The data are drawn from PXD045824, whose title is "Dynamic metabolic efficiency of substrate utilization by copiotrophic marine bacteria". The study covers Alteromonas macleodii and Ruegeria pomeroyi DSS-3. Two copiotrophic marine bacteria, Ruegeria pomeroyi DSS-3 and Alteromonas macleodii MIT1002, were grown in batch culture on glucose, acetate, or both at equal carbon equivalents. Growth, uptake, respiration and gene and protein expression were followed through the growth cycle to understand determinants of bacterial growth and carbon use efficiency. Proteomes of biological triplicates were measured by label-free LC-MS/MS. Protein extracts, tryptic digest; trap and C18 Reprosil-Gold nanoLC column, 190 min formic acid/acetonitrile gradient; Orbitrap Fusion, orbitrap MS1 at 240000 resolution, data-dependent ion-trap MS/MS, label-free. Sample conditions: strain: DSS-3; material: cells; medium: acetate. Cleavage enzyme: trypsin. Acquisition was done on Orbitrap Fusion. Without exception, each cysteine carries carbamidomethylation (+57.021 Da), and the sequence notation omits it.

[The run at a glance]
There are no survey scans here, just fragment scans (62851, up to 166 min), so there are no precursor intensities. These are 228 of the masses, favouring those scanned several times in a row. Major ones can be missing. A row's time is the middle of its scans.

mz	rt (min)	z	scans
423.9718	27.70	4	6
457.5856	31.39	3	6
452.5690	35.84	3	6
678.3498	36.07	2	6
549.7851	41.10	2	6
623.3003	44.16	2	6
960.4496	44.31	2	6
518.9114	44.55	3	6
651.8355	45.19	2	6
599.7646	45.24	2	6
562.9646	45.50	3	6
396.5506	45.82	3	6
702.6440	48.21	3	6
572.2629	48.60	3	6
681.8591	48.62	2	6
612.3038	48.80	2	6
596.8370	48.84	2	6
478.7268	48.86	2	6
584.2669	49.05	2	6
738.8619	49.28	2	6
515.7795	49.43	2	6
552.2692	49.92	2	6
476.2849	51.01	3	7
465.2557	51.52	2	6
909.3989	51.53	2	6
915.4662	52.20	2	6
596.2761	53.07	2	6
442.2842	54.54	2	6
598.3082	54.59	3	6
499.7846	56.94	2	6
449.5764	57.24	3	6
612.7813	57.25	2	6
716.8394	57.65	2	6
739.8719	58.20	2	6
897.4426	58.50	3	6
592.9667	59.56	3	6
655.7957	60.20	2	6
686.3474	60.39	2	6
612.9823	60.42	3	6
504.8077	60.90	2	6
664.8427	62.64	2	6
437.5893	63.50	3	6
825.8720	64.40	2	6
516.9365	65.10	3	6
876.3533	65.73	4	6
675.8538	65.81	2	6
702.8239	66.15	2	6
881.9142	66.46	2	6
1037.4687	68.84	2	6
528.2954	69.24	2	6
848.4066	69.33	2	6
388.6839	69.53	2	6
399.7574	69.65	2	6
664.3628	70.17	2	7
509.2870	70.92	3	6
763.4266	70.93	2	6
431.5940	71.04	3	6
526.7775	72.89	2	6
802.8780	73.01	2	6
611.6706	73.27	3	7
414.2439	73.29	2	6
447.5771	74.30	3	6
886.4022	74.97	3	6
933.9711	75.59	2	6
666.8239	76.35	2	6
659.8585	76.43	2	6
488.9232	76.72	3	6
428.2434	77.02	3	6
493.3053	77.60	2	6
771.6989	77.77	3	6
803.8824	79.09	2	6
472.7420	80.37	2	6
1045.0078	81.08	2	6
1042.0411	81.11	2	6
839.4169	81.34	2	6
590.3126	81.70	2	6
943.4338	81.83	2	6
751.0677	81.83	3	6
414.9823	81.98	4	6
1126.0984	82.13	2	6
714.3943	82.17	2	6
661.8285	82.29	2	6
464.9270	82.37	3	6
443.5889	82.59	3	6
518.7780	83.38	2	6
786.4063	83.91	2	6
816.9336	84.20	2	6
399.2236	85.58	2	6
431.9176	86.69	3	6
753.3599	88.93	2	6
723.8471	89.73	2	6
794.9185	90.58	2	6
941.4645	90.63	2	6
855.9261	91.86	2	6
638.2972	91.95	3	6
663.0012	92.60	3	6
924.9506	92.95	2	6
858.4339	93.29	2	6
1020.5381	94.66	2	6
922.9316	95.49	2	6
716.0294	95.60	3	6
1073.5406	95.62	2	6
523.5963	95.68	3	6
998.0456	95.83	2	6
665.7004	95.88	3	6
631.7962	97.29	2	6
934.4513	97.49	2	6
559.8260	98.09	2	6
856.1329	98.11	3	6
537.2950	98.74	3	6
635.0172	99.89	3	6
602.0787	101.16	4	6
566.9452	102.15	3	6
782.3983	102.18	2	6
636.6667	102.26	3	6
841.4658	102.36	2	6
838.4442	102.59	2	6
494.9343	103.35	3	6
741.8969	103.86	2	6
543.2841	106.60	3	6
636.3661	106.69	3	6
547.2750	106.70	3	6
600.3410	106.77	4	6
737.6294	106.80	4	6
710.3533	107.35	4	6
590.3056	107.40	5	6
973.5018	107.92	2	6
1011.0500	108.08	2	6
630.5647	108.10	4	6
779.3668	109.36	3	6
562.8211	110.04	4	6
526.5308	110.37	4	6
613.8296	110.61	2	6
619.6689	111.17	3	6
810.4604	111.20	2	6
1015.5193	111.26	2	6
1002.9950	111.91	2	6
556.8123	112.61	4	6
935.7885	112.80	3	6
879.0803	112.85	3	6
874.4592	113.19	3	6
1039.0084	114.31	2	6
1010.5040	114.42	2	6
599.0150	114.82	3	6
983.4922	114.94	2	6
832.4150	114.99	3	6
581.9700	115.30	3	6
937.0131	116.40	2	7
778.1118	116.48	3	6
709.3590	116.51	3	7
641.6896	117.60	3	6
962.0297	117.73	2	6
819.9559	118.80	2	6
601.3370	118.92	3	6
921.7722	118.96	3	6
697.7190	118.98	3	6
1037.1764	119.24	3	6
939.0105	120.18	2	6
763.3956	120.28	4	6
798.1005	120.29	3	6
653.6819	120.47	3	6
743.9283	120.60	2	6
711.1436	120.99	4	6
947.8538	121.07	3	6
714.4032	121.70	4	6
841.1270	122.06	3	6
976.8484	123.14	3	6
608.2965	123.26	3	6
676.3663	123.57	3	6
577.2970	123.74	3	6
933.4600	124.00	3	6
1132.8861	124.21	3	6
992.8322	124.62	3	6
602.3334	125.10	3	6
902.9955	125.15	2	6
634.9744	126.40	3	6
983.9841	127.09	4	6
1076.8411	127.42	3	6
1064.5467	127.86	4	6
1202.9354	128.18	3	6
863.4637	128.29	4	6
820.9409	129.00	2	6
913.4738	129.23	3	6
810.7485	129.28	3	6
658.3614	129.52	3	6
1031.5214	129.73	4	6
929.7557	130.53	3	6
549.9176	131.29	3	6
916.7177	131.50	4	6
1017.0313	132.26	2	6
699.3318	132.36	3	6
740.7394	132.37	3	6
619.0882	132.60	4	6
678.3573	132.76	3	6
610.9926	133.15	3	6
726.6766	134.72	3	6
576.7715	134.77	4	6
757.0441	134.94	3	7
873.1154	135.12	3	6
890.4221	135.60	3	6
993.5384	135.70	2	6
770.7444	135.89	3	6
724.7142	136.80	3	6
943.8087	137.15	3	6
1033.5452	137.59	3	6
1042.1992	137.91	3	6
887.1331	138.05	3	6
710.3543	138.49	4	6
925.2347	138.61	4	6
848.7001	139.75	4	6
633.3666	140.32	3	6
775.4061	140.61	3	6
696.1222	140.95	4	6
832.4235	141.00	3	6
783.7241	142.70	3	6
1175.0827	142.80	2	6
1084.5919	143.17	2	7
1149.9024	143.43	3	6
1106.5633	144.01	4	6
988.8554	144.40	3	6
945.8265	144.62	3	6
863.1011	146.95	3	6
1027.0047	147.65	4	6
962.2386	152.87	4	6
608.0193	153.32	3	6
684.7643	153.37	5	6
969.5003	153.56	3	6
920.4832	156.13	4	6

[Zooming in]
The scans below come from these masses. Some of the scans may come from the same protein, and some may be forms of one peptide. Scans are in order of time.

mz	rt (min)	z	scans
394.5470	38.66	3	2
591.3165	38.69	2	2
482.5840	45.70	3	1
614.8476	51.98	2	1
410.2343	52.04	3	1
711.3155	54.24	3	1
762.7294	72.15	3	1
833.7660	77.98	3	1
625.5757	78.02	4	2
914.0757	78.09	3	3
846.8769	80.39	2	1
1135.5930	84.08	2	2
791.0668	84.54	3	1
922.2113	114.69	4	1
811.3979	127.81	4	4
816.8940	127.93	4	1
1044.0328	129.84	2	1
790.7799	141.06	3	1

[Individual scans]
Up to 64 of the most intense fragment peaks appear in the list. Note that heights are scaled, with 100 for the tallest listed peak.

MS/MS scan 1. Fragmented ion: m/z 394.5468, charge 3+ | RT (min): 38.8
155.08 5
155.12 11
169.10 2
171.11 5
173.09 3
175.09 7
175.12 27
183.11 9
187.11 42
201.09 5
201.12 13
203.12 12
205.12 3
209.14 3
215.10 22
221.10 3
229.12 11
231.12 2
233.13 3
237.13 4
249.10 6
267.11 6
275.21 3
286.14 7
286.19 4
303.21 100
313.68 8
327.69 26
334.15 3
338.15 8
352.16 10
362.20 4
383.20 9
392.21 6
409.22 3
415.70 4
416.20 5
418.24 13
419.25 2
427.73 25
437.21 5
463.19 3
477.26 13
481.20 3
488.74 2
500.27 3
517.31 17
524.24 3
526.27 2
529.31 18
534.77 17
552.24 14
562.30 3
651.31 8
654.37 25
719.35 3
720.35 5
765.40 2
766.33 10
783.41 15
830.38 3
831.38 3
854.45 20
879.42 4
What each peak is:
internal-VA	171.11
internal-AE-CO	173.09
y1	175.12
internal-DV-CO	187.11
internal-AE	201.09
a2	201.12
internal-HV-CO	209.14
internal-DV	215.10
b2	229.12
internal-HV	237.13
internal-EH-H2O	249.10
internal-EH	267.11
internal-DVA	286.14
y2-NH3	286.19
y2	303.21
y5++	327.69
internal-AEH	338.15
internal-HVD	352.16
y6-H2O++	383.20
y6++	392.21
y3	418.24
y7++	427.73
internal-VAEH	437.21
y8++	477.26
internal-EHVD	481.20
y4	517.31
y9++	534.77
y5	654.37
y6-H2O	765.40
y6	783.41
y7	854.45
b8	879.42
Possible sequences:
1) IDVAEHVDKR (prob. 99%)

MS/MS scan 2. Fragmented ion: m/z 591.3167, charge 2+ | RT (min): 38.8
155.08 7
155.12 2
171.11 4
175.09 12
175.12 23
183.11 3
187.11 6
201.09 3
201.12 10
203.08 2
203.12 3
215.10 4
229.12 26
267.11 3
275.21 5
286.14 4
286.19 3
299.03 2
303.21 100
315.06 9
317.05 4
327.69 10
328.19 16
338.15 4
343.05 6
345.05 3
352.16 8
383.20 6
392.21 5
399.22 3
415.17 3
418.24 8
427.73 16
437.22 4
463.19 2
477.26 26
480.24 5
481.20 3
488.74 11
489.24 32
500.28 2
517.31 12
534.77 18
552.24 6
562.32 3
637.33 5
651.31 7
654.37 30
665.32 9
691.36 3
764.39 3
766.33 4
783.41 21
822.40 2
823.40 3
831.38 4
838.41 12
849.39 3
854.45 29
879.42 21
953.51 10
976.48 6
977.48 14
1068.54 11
Same neutral mass as scan 1, at another charge and at about the same time. Shared peaks include scan 1's y5, y5++, y6, y6++, y7, y7++, y8++ and y9++.
What each peak is:
internal-VA	171.11
y1	175.12
internal-DV-CO	187.11
internal-AE	201.09
a2	201.12
internal-DV	215.10
b2	229.12
internal-EH	267.11
y2-NH3	286.19
y2	303.21
y5++	327.69
b3	328.19
internal-AEH	338.15
internal-HVD	352.16
y6-H2O++	383.20
y6++	392.21
b4	399.22
y3	418.24
y7++	427.73
internal-VAEH	437.22
y8++	477.26
y4	517.31
y9++	534.77
a6	637.33
y5	654.37
b6	665.32
b7	764.39
y6	783.41
y7	854.45
b8	879.42
y8	953.51
y9	1068.54
Possible sequences:
1) IDVAEHVDKR (prob. 99%)

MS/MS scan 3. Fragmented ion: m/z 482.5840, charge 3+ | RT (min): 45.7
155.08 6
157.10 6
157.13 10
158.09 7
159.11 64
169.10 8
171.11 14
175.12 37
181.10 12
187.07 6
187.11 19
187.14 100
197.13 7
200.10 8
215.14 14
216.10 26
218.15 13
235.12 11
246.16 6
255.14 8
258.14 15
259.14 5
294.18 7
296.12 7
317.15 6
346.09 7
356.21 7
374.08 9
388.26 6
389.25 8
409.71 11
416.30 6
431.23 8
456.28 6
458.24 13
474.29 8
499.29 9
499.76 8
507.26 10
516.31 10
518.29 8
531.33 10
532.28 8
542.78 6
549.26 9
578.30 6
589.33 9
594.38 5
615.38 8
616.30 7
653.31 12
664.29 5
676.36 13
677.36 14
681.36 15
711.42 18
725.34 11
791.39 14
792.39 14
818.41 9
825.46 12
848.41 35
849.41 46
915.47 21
What each peak is:
y3++	159.11
a2	187.14
b2-H2O	197.13
b2	215.14
y2	218.15
internal-TNT	317.15
y8++	409.71
y9++	458.24
y10-H2O++	499.76
y12++	616.30
y7	681.36
y8	818.41
y9	915.47
Possible sequences:
1) TLTNTPHSYGGVAK (prob. 90%)
Probably co-isolated: IGDSAELTR (2+, m/z 481.25): b2 171.11, y1 175.12, y3 389.25, y4 518.29, y5 589.33, y6 676.36, y7 791.39, y8 848.41

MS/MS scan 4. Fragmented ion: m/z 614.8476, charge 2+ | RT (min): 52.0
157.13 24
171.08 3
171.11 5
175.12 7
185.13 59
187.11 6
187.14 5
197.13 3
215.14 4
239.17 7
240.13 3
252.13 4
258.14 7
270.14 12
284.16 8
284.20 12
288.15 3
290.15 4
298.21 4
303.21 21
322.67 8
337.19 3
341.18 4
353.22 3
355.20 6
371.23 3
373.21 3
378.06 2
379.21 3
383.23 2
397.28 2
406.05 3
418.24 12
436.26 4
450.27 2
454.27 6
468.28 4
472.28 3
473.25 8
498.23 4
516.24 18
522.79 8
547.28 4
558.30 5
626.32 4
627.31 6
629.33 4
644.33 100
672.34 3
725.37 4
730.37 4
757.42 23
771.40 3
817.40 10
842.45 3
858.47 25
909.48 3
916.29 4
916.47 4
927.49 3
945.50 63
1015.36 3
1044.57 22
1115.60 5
What each peak is:
a2	157.13
internal-AV	171.11
b2	185.13
internal-VS	187.11
internal-TL-CO	187.14
internal-TL-H2O	197.13
internal-TL	215.14
internal-AVS-H2O	240.13
internal-AVS	258.14
internal-VST-H2O	270.14
b3	284.20
internal-VST	288.15
y2	303.21
y5++	322.67
b4-H2O	353.22
b4	371.23
y6++	379.21
y3	418.24
b5-H2O	454.27
b5	472.28
y8++	473.25
internal-PEDR	498.23
y9++	522.79
y4	547.28
y10++	558.30
y5-H2O	626.32
y5-NH3	627.31
y5	644.33
y6	757.42
y7	858.47
y8-H2O	927.49
y8	945.50
y9	1044.57
y10	1115.60
Possible sequences:
1) LAVSTLPEDRK (prob. 99%)

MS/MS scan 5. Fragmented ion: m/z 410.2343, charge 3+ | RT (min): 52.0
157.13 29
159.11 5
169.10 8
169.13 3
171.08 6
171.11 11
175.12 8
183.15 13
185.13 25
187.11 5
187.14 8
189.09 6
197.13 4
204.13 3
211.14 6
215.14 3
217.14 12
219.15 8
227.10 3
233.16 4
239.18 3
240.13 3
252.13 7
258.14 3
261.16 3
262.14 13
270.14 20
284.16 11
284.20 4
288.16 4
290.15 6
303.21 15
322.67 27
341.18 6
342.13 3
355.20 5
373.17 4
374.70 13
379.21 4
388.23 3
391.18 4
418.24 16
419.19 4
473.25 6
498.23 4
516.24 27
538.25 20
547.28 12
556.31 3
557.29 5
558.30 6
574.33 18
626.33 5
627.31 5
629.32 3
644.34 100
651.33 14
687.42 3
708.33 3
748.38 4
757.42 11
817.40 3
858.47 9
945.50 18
Same neutral mass as scan 4, in a different charge state and at about the same time. Recurring here: that scan's y5, y5++, y6, y6++, y7, y8, y8++ and y10++.
What each peak is:
a2	157.13
internal-VS-CO	159.11
internal-VS-H2O	169.10
internal-ST-H2O	171.08
internal-AV	171.11
internal-LP-CO	183.15
b2	185.13
internal-VS	187.11
internal-TL-CO	187.14
internal-ST	189.09
internal-TL-H2O	197.13
internal-LP	211.14
internal-TL	215.14
internal-PE	227.10
internal-AVS-H2O	240.13
internal-AVS	258.14
internal-VST-H2O	270.14
b3	284.20
internal-VST	288.16
y2	303.21
y5++	322.67
internal-PED	342.13
y6++	379.21
y3	418.24
y8++	473.25
internal-PEDR	498.23
y4	547.28
y10++	558.30
y5-H2O	626.33
y5-NH3	627.31
y5	644.34
y6	757.42
y7	858.47
y8	945.50
Possible sequences:
1) LAVSTLPEDRK (prob. 99%)

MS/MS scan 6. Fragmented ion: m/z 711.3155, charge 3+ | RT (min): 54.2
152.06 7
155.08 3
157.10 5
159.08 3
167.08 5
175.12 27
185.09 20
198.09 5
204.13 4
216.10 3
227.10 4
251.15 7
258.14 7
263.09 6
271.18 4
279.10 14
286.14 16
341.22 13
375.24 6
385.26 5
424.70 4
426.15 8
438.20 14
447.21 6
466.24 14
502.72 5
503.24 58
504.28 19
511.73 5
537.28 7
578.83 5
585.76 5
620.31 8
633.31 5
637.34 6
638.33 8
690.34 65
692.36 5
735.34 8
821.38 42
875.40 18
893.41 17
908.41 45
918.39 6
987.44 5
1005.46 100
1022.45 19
What each peak is: no assignments
Possible sequences: no confident match

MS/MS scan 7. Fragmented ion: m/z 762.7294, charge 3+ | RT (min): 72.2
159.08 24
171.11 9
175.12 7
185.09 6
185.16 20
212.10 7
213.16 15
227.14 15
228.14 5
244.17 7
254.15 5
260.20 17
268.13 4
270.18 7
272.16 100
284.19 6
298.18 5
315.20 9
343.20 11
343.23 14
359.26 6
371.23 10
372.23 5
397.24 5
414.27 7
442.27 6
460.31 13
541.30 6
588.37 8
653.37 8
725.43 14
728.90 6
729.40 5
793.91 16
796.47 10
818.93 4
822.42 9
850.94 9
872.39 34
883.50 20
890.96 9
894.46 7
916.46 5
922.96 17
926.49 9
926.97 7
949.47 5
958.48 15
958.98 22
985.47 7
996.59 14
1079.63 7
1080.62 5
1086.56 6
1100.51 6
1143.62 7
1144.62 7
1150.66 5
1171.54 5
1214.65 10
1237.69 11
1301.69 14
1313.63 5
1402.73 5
What each peak is:
b2	159.08
internal-GL	171.11
internal-PS	185.09
internal-LV-CO	185.16
internal-GGP	212.10
internal-LV	213.16
internal-VAG	228.14
a3	244.17
b3-H2O	254.15
y2	260.20
internal-GLV	270.18
b3	272.16
internal-LVA	284.19
a4	343.23
y3	359.26
b4	371.23
a5	414.27
b5	442.27
y4	460.31
y5	588.37
y6	725.43
y15++	793.91
y7	796.47
y16++	822.42
y17++	850.94
y8	883.50
y19-CH4SO++	890.96
y18++	894.46
y19++	922.96
y20-CH4SO++	926.49
y20-H2O++	949.47
y20++	958.48
y20++ isotope	958.98
y9	996.59
y10	1143.62
y10 isotope	1144.62
y11-CH4SO	1150.66
y11	1214.65
y12-CH4SO	1237.69
y12	1301.69
y13	1402.73
Possible sequences:
1) TGLVAGSGGPSTSAM(ox)LSAHQTVLK (prob. 99%)

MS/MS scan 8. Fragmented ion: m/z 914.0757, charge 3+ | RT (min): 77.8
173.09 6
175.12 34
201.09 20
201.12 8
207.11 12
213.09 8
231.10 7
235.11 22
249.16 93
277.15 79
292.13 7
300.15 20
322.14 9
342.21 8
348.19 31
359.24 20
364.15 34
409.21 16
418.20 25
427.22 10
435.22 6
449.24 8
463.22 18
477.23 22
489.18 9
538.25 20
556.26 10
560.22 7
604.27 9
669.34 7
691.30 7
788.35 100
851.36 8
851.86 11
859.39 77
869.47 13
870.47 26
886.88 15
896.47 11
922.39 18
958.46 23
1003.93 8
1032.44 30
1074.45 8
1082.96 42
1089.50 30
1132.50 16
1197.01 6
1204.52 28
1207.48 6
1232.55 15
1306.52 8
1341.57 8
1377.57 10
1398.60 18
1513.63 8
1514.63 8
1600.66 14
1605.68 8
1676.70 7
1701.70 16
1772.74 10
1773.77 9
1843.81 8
What each peak is:
internal-AT	173.09
y1	175.12
internal-AE	201.09
internal-VT	201.12
internal-YA-CO	207.11
internal-YA	235.11
a2	249.16
b2	277.15
internal-GYA	292.13
internal-AEV	300.15
internal-TGY	322.14
b3	348.19
internal-YAE	364.15
y4	418.20
a4	449.24
internal-YAEV	463.22
b4	477.23
y6	604.27
y7	691.30
y8	788.35
y17++	851.36
y17++ isotope	851.86
y9	859.39
y18++	886.88
y19++	922.39
y10	958.46
y20++	1003.93
y21++	1032.44
y22-NH3++	1074.45
y22++	1082.96
y11	1089.50
y23++	1132.50
y24++	1197.01
y12	1204.52
y25++	1232.55
y13	1341.57
y14	1398.60
y15	1513.63
y15 isotope	1514.63
y16	1600.66
y17	1701.70
y18	1772.74
y19	1843.81
Possible sequences:
1) IYAEVTGYAATSDGHDMVAPSGEGGER (prob. 99%)

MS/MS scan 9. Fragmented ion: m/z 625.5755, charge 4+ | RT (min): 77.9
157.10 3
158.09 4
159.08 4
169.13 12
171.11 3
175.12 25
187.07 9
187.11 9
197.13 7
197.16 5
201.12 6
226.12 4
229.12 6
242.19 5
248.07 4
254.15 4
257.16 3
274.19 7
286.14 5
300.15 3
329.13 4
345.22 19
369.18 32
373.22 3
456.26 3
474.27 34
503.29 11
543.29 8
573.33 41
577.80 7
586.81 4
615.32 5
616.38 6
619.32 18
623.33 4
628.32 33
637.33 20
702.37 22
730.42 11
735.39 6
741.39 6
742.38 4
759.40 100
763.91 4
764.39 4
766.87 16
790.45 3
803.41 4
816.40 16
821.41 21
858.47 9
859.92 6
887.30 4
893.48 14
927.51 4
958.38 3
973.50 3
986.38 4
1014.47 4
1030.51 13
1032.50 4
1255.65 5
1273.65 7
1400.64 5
What each peak is:
internal-VG	157.10
y1-NH3	158.09
internal-GT	159.08
internal-PV-CO	169.13
internal-AV	171.11
y1	175.12
internal-GE	187.07
internal-PV	197.13
internal-IS	201.12
internal-EV	229.12
b2	242.19
internal-PVG	254.15
y2-NH3	257.16
y2	274.19
internal-STP	286.14
internal-VEA	300.15
y3	345.22
internal-PVGD	369.18
y4-H2O	456.26
y4	474.27
b10++	543.29
y5	573.33
b11-H2O++	577.80
b11++	586.81
b12-H2O++	628.32
b12++	637.33
b14++	735.39
y7-H2O	741.39
y7	759.40
b15++	763.91
b7	790.45
b16++	821.41
y8	858.47
b8	927.51
y9	973.50
y10	1030.51
b12-H2O	1255.65
b12	1273.65
Possible sequences:
1) KISYINAHGTSTPVGDVGEVEAVR (prob. 99%)

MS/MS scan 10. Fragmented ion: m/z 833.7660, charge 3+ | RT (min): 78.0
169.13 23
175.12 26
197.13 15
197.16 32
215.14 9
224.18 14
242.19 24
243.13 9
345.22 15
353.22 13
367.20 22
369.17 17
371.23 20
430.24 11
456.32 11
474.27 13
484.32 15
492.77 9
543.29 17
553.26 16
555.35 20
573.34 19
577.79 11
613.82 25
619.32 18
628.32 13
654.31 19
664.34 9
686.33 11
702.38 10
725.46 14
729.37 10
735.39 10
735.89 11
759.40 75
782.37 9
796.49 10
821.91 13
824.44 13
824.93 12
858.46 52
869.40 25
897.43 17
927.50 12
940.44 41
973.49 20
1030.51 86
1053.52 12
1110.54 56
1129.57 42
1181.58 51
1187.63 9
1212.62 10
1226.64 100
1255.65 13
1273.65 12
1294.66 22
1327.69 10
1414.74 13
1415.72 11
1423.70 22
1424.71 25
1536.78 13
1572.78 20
The same neutral mass as scan 9, in a different charge state and at about the same time. The peaks in common include scan 9's y1, y3, y4, y5, y7, y8, y9 and y10.
What each peak is:
internal-PV-CO	169.13
y1	175.12
internal-PV	197.13
b2-H2O	224.18
b2	242.19
y3	345.22
internal-PVGD	369.17
y4	474.27
b9++	492.77
b10++	543.29
y5	573.34
b11-H2O++	577.79
y12++	613.82
b12-H2O++	628.32
y13++	664.34
y6	702.38
b14++	735.39
b14++ isotope	735.89
y7	759.40
y8	858.46
b8	927.50
y9	973.49
y10	1030.51
y11	1129.57
y12	1226.64
b12-H2O	1255.65
b12	1273.65
y13	1327.69
y14	1414.74
y16	1572.78
Possible sequences:
1) KISYINAHGTSTPVGDVGEVEAVR (prob. 99%)
Probably co-isolated: KLELAGLASQTGEGYK (2+, m/z 832.94): y3 367.20, b3 371.23, y5 553.26, b5 555.35, y6 654.31, b7 725.46, y7 782.37, b8 796.49, y8 869.40, y9 940.44, y10 1053.52, y11 1110.54, y12 1181.58, y13 1294.66, y14 1423.70, y15 1536.78

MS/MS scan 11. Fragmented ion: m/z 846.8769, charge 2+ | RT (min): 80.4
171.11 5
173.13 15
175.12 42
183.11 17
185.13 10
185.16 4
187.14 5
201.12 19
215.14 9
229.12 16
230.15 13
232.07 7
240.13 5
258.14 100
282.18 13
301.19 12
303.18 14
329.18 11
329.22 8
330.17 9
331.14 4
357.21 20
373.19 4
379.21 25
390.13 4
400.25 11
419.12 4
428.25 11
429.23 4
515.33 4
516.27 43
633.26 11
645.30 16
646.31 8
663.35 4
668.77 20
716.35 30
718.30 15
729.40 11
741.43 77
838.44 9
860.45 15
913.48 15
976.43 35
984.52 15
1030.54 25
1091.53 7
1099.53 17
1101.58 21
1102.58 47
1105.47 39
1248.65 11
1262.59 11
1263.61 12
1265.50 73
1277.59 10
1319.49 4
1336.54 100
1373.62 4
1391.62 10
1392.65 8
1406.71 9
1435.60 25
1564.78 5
What each peak is:
internal-GI	171.11
y1	175.12
a3	230.15
internal-AC	232.07
b3-H2O	240.13
b3	258.14
a4	329.22
internal-VAC	331.14
b4	357.21
y3	379.21
a5	400.25
internal-CEE	419.12
b5	428.25
y4	516.27
y10++	633.26
y11++	668.77
y6	716.35
y12++	718.30
y8	976.43
y9	1105.47
y10	1265.50
y11	1336.54
y12	1435.60
Possible sequences:
1) SGIVACEEMAEHGFR (prob. 99%)

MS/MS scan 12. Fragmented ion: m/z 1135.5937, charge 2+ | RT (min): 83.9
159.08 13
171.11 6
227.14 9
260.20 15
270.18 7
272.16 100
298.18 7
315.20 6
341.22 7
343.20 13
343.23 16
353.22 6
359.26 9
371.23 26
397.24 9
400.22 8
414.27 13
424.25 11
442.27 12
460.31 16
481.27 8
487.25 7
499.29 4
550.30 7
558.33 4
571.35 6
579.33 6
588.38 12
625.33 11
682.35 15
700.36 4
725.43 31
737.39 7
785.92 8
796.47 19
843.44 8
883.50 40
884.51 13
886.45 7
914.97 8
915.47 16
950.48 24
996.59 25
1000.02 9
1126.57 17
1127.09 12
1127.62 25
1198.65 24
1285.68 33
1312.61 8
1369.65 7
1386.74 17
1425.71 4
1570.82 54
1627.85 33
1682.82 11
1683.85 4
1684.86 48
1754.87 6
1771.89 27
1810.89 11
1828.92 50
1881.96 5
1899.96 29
Compared with scan 7, the neutral mass is about 15.99 Da lighter. Shared peaks include that scan's y2, y3, y4, y5, y6, y7, y8 and y9. Moved by the same mass, divided by the ion's charge: scan 7's y10 to 1127.62, y11 to 1198.65, y12 to 1285.68, y13 to 1386.74, y15++ to 785.92.
What each peak is:
b2	159.08
internal-GL	171.11
y2	260.20
internal-GLV	270.18
b3	272.16
internal-GLVA	341.22
a4	343.23
b4-H2O	353.22
y3	359.26
b4	371.23
a5	414.27
b5-H2O	424.25
b5	442.27
y4	460.31
b6-H2O	481.27
b6	499.29
y5-NH3	571.35
y5	588.38
b8-H2O	625.33
b9-H2O	682.35
b9	700.36
y6	725.43
y14++	737.39
y15++	785.92
y7	796.47
y8	883.50
y18++	886.45
y19++	914.97
y19++ isotope	915.47
y20++	950.48
y9	996.59
y21++	1000.02
precursor-H2O++	1126.57
precursor-NH3++	1127.09
y10	1127.62
y11	1198.65
y12	1285.68
y13	1386.74
y15	1570.82
y16	1627.85
b19	1682.82
y17	1684.86
y18-NH3	1754.87
y18	1771.89
b20	1810.89
y19	1828.92
y20-H2O	1881.96
y20	1899.96
Possible sequences:
1) TGLVAGSGGPSTSAMLSAHQTVLK (prob. 99%)

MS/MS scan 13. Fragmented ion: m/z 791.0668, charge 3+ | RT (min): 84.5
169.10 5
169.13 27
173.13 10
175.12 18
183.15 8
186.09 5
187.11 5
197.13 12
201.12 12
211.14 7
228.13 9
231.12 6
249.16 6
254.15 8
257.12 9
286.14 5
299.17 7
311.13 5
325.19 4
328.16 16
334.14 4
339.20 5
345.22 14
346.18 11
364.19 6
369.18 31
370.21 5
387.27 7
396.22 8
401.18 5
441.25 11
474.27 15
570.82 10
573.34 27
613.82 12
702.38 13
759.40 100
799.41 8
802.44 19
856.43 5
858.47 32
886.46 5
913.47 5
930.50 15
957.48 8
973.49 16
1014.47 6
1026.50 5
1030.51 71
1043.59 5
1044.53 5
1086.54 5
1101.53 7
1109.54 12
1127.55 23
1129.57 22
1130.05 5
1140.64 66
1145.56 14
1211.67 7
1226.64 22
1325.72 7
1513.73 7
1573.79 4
Compared with scan 9, the neutral mass is about 128.09 Da lighter. The peaks in common include scan 9's y1, y3, y4, y5, y7, y8, y9 and y10. Moved by the same mass: scan 9's b8 to 799.41 (b7 here), b12 to 1145.56 (b11 here).
What each peak is:
internal-PV-CO	169.13
a2	173.13
y1	175.12
internal-NA	186.09
internal-PV	197.13
b2	201.12
internal-IN	228.13
internal-PVG	254.15
internal-STP	286.14
internal-INA	299.17
y3	345.22
b3-H2O	346.18
b3	364.19
internal-PVGD	369.18
y4	474.27
y5	573.34
y12++	613.82
y6	702.38
y7	759.40
b7	799.41
b8	856.43
y8	858.47
b9	957.48
y9	973.49
b10-H2O	1026.50
y10	1030.51
b11-H2O	1127.55
y11	1129.57
b11	1145.56
y12	1226.64
b15	1513.73
Possible sequences:
1) ISYINAHGTSTPVGDVGEVEAVR (prob. 99%)

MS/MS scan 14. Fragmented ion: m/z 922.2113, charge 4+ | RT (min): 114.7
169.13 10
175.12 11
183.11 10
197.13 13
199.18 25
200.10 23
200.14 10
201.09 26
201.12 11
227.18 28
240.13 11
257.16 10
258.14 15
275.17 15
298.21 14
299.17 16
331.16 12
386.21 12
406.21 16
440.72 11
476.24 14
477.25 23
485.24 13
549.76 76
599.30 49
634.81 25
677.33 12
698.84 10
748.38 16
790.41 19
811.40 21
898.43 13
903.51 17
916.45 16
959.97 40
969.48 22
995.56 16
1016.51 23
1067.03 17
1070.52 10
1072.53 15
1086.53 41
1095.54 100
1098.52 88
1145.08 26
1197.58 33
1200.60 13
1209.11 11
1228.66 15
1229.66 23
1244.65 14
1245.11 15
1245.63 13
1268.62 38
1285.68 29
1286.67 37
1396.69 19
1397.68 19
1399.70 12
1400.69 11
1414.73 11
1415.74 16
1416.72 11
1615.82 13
What each peak is: no assignments
Possible sequences: no reliable match
A peptide near this m/z would explain some peaks: LLAEEGPDILCLQEIK (2+, m/z 920.99): b2 227.18, b3 298.21, y6 790.41, y10 1228.66, y11 1285.68, y12 1414.73

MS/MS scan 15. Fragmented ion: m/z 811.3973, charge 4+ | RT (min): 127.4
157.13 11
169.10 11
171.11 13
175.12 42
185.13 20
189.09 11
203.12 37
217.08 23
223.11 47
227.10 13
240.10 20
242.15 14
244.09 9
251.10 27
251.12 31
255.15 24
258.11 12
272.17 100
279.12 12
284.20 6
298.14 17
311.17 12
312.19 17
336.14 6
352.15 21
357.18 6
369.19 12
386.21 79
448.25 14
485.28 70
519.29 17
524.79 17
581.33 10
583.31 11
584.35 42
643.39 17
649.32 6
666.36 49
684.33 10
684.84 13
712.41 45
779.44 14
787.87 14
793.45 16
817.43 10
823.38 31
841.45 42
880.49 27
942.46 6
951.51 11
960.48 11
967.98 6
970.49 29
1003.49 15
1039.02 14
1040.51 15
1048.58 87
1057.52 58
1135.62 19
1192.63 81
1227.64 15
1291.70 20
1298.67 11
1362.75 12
What each peak is:
internal-IA-CO	157.13
internal-GL	171.11
y1	175.12
internal-IA	185.13
internal-SE-CO	189.09
internal-SE	217.08
internal-EQ-H2O	240.10
internal-AGL	242.15
internal-DAG	244.09
a2	251.12
y2-NH3	255.15
internal-EQ	258.11
y2	272.17
b2	279.12
internal-VNP	311.17
b3	336.14
internal-EQV	357.18
y3-NH3	369.19
y3	386.21
y4	485.28
y5	584.35
y6	712.41
b15++	787.87
b16++	823.38
y7	841.45
y8	970.49
y9-NH3	1040.51
y9	1057.52
y11	1227.64
y12	1298.67
Possible sequences:
1) FMGPGAAYAHIAMQQAIADAGLSEEQVVNPR (prob. 99%)

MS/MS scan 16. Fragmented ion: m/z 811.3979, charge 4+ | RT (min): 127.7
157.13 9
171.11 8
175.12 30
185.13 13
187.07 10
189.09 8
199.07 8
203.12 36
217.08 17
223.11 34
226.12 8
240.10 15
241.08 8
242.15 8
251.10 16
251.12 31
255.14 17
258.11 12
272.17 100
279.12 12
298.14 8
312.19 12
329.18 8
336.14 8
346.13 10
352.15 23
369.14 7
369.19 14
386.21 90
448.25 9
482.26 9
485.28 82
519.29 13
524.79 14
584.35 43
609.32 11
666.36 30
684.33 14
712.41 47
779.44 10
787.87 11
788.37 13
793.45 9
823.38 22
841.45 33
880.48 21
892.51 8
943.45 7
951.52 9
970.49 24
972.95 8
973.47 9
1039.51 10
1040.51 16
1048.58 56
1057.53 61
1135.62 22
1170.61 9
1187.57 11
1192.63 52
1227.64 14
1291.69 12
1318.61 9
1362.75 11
Same precursor as scan 15 and at about the same time. The peaks in common include that scan's y3, y4, y5, y6, y7, y8, y9 and y11.
What each peak is:
internal-IA-CO	157.13
internal-GL	171.11
y1	175.12
internal-IA	185.13
internal-AD	187.07
internal-SE-CO	189.09
internal-SE-H2O	199.07
internal-SE	217.08
internal-PGA	226.12
internal-EQ-H2O	240.10
internal-AGL	242.15
a2	251.12
y2-NH3	255.14
internal-EQ	258.11
y2	272.17
b2	279.12
internal-AGLS	329.18
b3	336.14
internal-SEE	346.13
y3-NH3	369.19
y3	386.21
y4	485.28
y5	584.35
y6	712.41
b15++	787.87
b15++ isotope	788.37
b16++	823.38
y7	841.45
y8	970.49
b19++	972.95
y9-H2O	1039.51
y9-NH3	1040.51
y9	1057.53
y10	1170.61
b12	1187.57
y11	1227.64
b13	1318.61
Possible sequences:
1) FMGPGAAYAHIAMQQAIADAGLSEEQVVNPR (prob. 99%)

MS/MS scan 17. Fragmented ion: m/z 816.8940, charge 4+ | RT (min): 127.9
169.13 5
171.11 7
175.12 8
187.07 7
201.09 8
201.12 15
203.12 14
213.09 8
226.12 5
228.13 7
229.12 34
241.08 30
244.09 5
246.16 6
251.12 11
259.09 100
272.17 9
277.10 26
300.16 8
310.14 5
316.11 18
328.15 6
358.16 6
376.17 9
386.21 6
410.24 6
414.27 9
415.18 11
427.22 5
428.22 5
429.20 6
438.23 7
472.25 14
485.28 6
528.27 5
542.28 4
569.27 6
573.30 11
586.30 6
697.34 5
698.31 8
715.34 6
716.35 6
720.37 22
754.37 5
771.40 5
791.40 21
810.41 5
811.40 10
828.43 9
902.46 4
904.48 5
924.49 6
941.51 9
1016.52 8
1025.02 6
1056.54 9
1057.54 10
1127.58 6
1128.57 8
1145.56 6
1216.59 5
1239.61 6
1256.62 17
What each peak is:
y1	175.12
a2	251.12
y2	272.17
y3	386.21
b4-H2O	415.18
y4	485.28
y15++	810.41
y9	1057.54
Possible sequences:
1) FMGPGAAYAHIAMQQAIADAGLSEEQVVNPR with a sodium ion in place of a proton (+21.982 Da); the site is not settled (prob. 40%)

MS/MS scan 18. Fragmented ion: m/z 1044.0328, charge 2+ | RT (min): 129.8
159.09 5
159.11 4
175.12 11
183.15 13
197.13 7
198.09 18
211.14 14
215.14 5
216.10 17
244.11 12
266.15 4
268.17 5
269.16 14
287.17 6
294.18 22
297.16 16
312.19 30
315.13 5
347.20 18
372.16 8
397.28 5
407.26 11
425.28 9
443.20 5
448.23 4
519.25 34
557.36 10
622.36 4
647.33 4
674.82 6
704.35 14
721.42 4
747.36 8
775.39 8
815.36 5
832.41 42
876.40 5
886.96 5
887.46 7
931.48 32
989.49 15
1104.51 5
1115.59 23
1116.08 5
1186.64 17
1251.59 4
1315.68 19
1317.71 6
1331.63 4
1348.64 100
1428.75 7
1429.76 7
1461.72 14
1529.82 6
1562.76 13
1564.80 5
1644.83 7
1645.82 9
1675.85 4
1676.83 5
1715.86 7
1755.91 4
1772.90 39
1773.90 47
What each peak is:
y1	175.12
internal-PL-CO	183.15
internal-VP	197.13
b3-H2O	198.09
internal-PL	211.14
internal-LT	215.14
b3	216.10
internal-PLT-H2O	294.18
b4-H2O	297.16
internal-PLT	312.19
y3	347.20
internal-PLTL	425.28
y5	519.25
y12++	674.82
b8-H2O	721.42
y7	747.36
y8	876.40
y16++	886.96
y16++ isotope	887.46
y9	989.49
y10	1104.51
y11	1251.59
y12	1348.64
y13	1461.72
y14	1562.76
y15	1675.85
y16	1772.90
y16 isotope	1773.90
Possible sequences:
1) GASVPLTLPFDLELDGDTAR (prob. 99%)

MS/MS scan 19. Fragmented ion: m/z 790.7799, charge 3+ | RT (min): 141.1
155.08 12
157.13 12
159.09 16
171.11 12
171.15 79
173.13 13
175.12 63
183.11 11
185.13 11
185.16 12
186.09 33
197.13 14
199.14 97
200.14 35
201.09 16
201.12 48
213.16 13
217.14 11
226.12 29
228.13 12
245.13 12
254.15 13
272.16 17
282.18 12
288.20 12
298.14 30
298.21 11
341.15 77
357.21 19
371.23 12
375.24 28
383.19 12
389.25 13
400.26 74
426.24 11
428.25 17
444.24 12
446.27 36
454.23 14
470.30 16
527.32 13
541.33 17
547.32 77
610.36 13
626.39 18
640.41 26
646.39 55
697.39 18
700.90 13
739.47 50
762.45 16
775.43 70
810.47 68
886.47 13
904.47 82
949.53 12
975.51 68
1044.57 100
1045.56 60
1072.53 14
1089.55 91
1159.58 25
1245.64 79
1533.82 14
What each peak is:
internal-GL	171.11
a2	171.15
y1	175.12
internal-IV-CO	185.16
internal-NA	186.09
b2	199.14
internal-AE	201.09
internal-IV	213.16
internal-GLG	228.13
y2	288.20
b3	298.21
internal-VVTG	357.21
y3	375.24
y4	446.27
y5	547.32
b7	626.39
y6	646.39
b8	739.47
y7	775.43
y8-H2O	886.47
y8	904.47
y9	975.51
y10-NH3	1072.53
y10	1089.55
y12	1245.64
Possible sequences:
1) VVVTGLGIVSSIGVNAEEVTASLR (prob. 99%)
Probably co-isolated: ISAKPAEIPQDIALELAKLDPGETSLALTR (4+, m/z 790.94): b2 201.12, b3 272.16, y3 389.25, b4 400.26, b7 697.39, b8 810.47, y10 1044.57

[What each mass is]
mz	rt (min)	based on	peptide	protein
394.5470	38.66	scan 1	IDVAEHVDKR	fabB
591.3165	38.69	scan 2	IDVAEHVDKR	fabB
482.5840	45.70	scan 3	TLTNTPHSYGGVAK	Cytochrome, putative (Q5LR54)
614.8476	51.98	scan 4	LAVSTLPEDRK	fabB
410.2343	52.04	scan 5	LAVSTLPEDRK	fabB
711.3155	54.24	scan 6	unlabelled	-
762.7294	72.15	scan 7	TGLVAGSGGPSTSAM(ox)LSAHQTVLK	fabB
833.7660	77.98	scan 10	KISYINAHGTSTPVGDVGEVEAVR	fabB
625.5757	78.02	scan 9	KISYINAHGTSTPVGDVGEVEAVR	fabB
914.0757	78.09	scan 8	IYAEVTGYAATSDGHDMVAPSGEGGER	fabB
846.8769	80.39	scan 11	SGIVACEEMAEHGFR	fabB
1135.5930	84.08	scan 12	TGLVAGSGGPSTSAMLSAHQTVLK	fabB
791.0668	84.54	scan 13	ISYINAHGTSTPVGDVGEVEAVR	fabB
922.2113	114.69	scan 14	unlabelled	-
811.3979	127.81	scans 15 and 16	FMGPGAAYAHIAMQQAIADAGLSEEQVVNPR	fabB
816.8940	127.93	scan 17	FMGPGAAYAHIAMQQAIADAGLSEEQVVNPR plus a sodium ion in place of a proton (+21.982 Da), site not determined (only a guess)	fabB, if the peptide is right
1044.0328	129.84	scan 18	GASVPLTLPFDLELDGDTAR	Cytochrome, putative (Q5LR54)
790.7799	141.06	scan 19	VVVTGLGIVSSIGVNAEEVTASLR	fabB

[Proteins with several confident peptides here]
- Scans 1, 2, 4, 5, 7, 8, 9, 10, 11, 12, 13, 15, 16 and 19: 9 peptides of 3-oxoacyl-[acyl-carrier-protein] synthase 1 (fabB, Q5LKE1). These scans cover residues 4-27, 31-45, 54-63, 67-121, 252-278 and 282-315 of its 409 residues. Scan 17 may belong here too.
- Scans 3 and 18: 2 peptides of Cytochrome, putative (SPO2277, Q5LR54). These scans cover residues 2-15 and 348-367 of its 405 residues.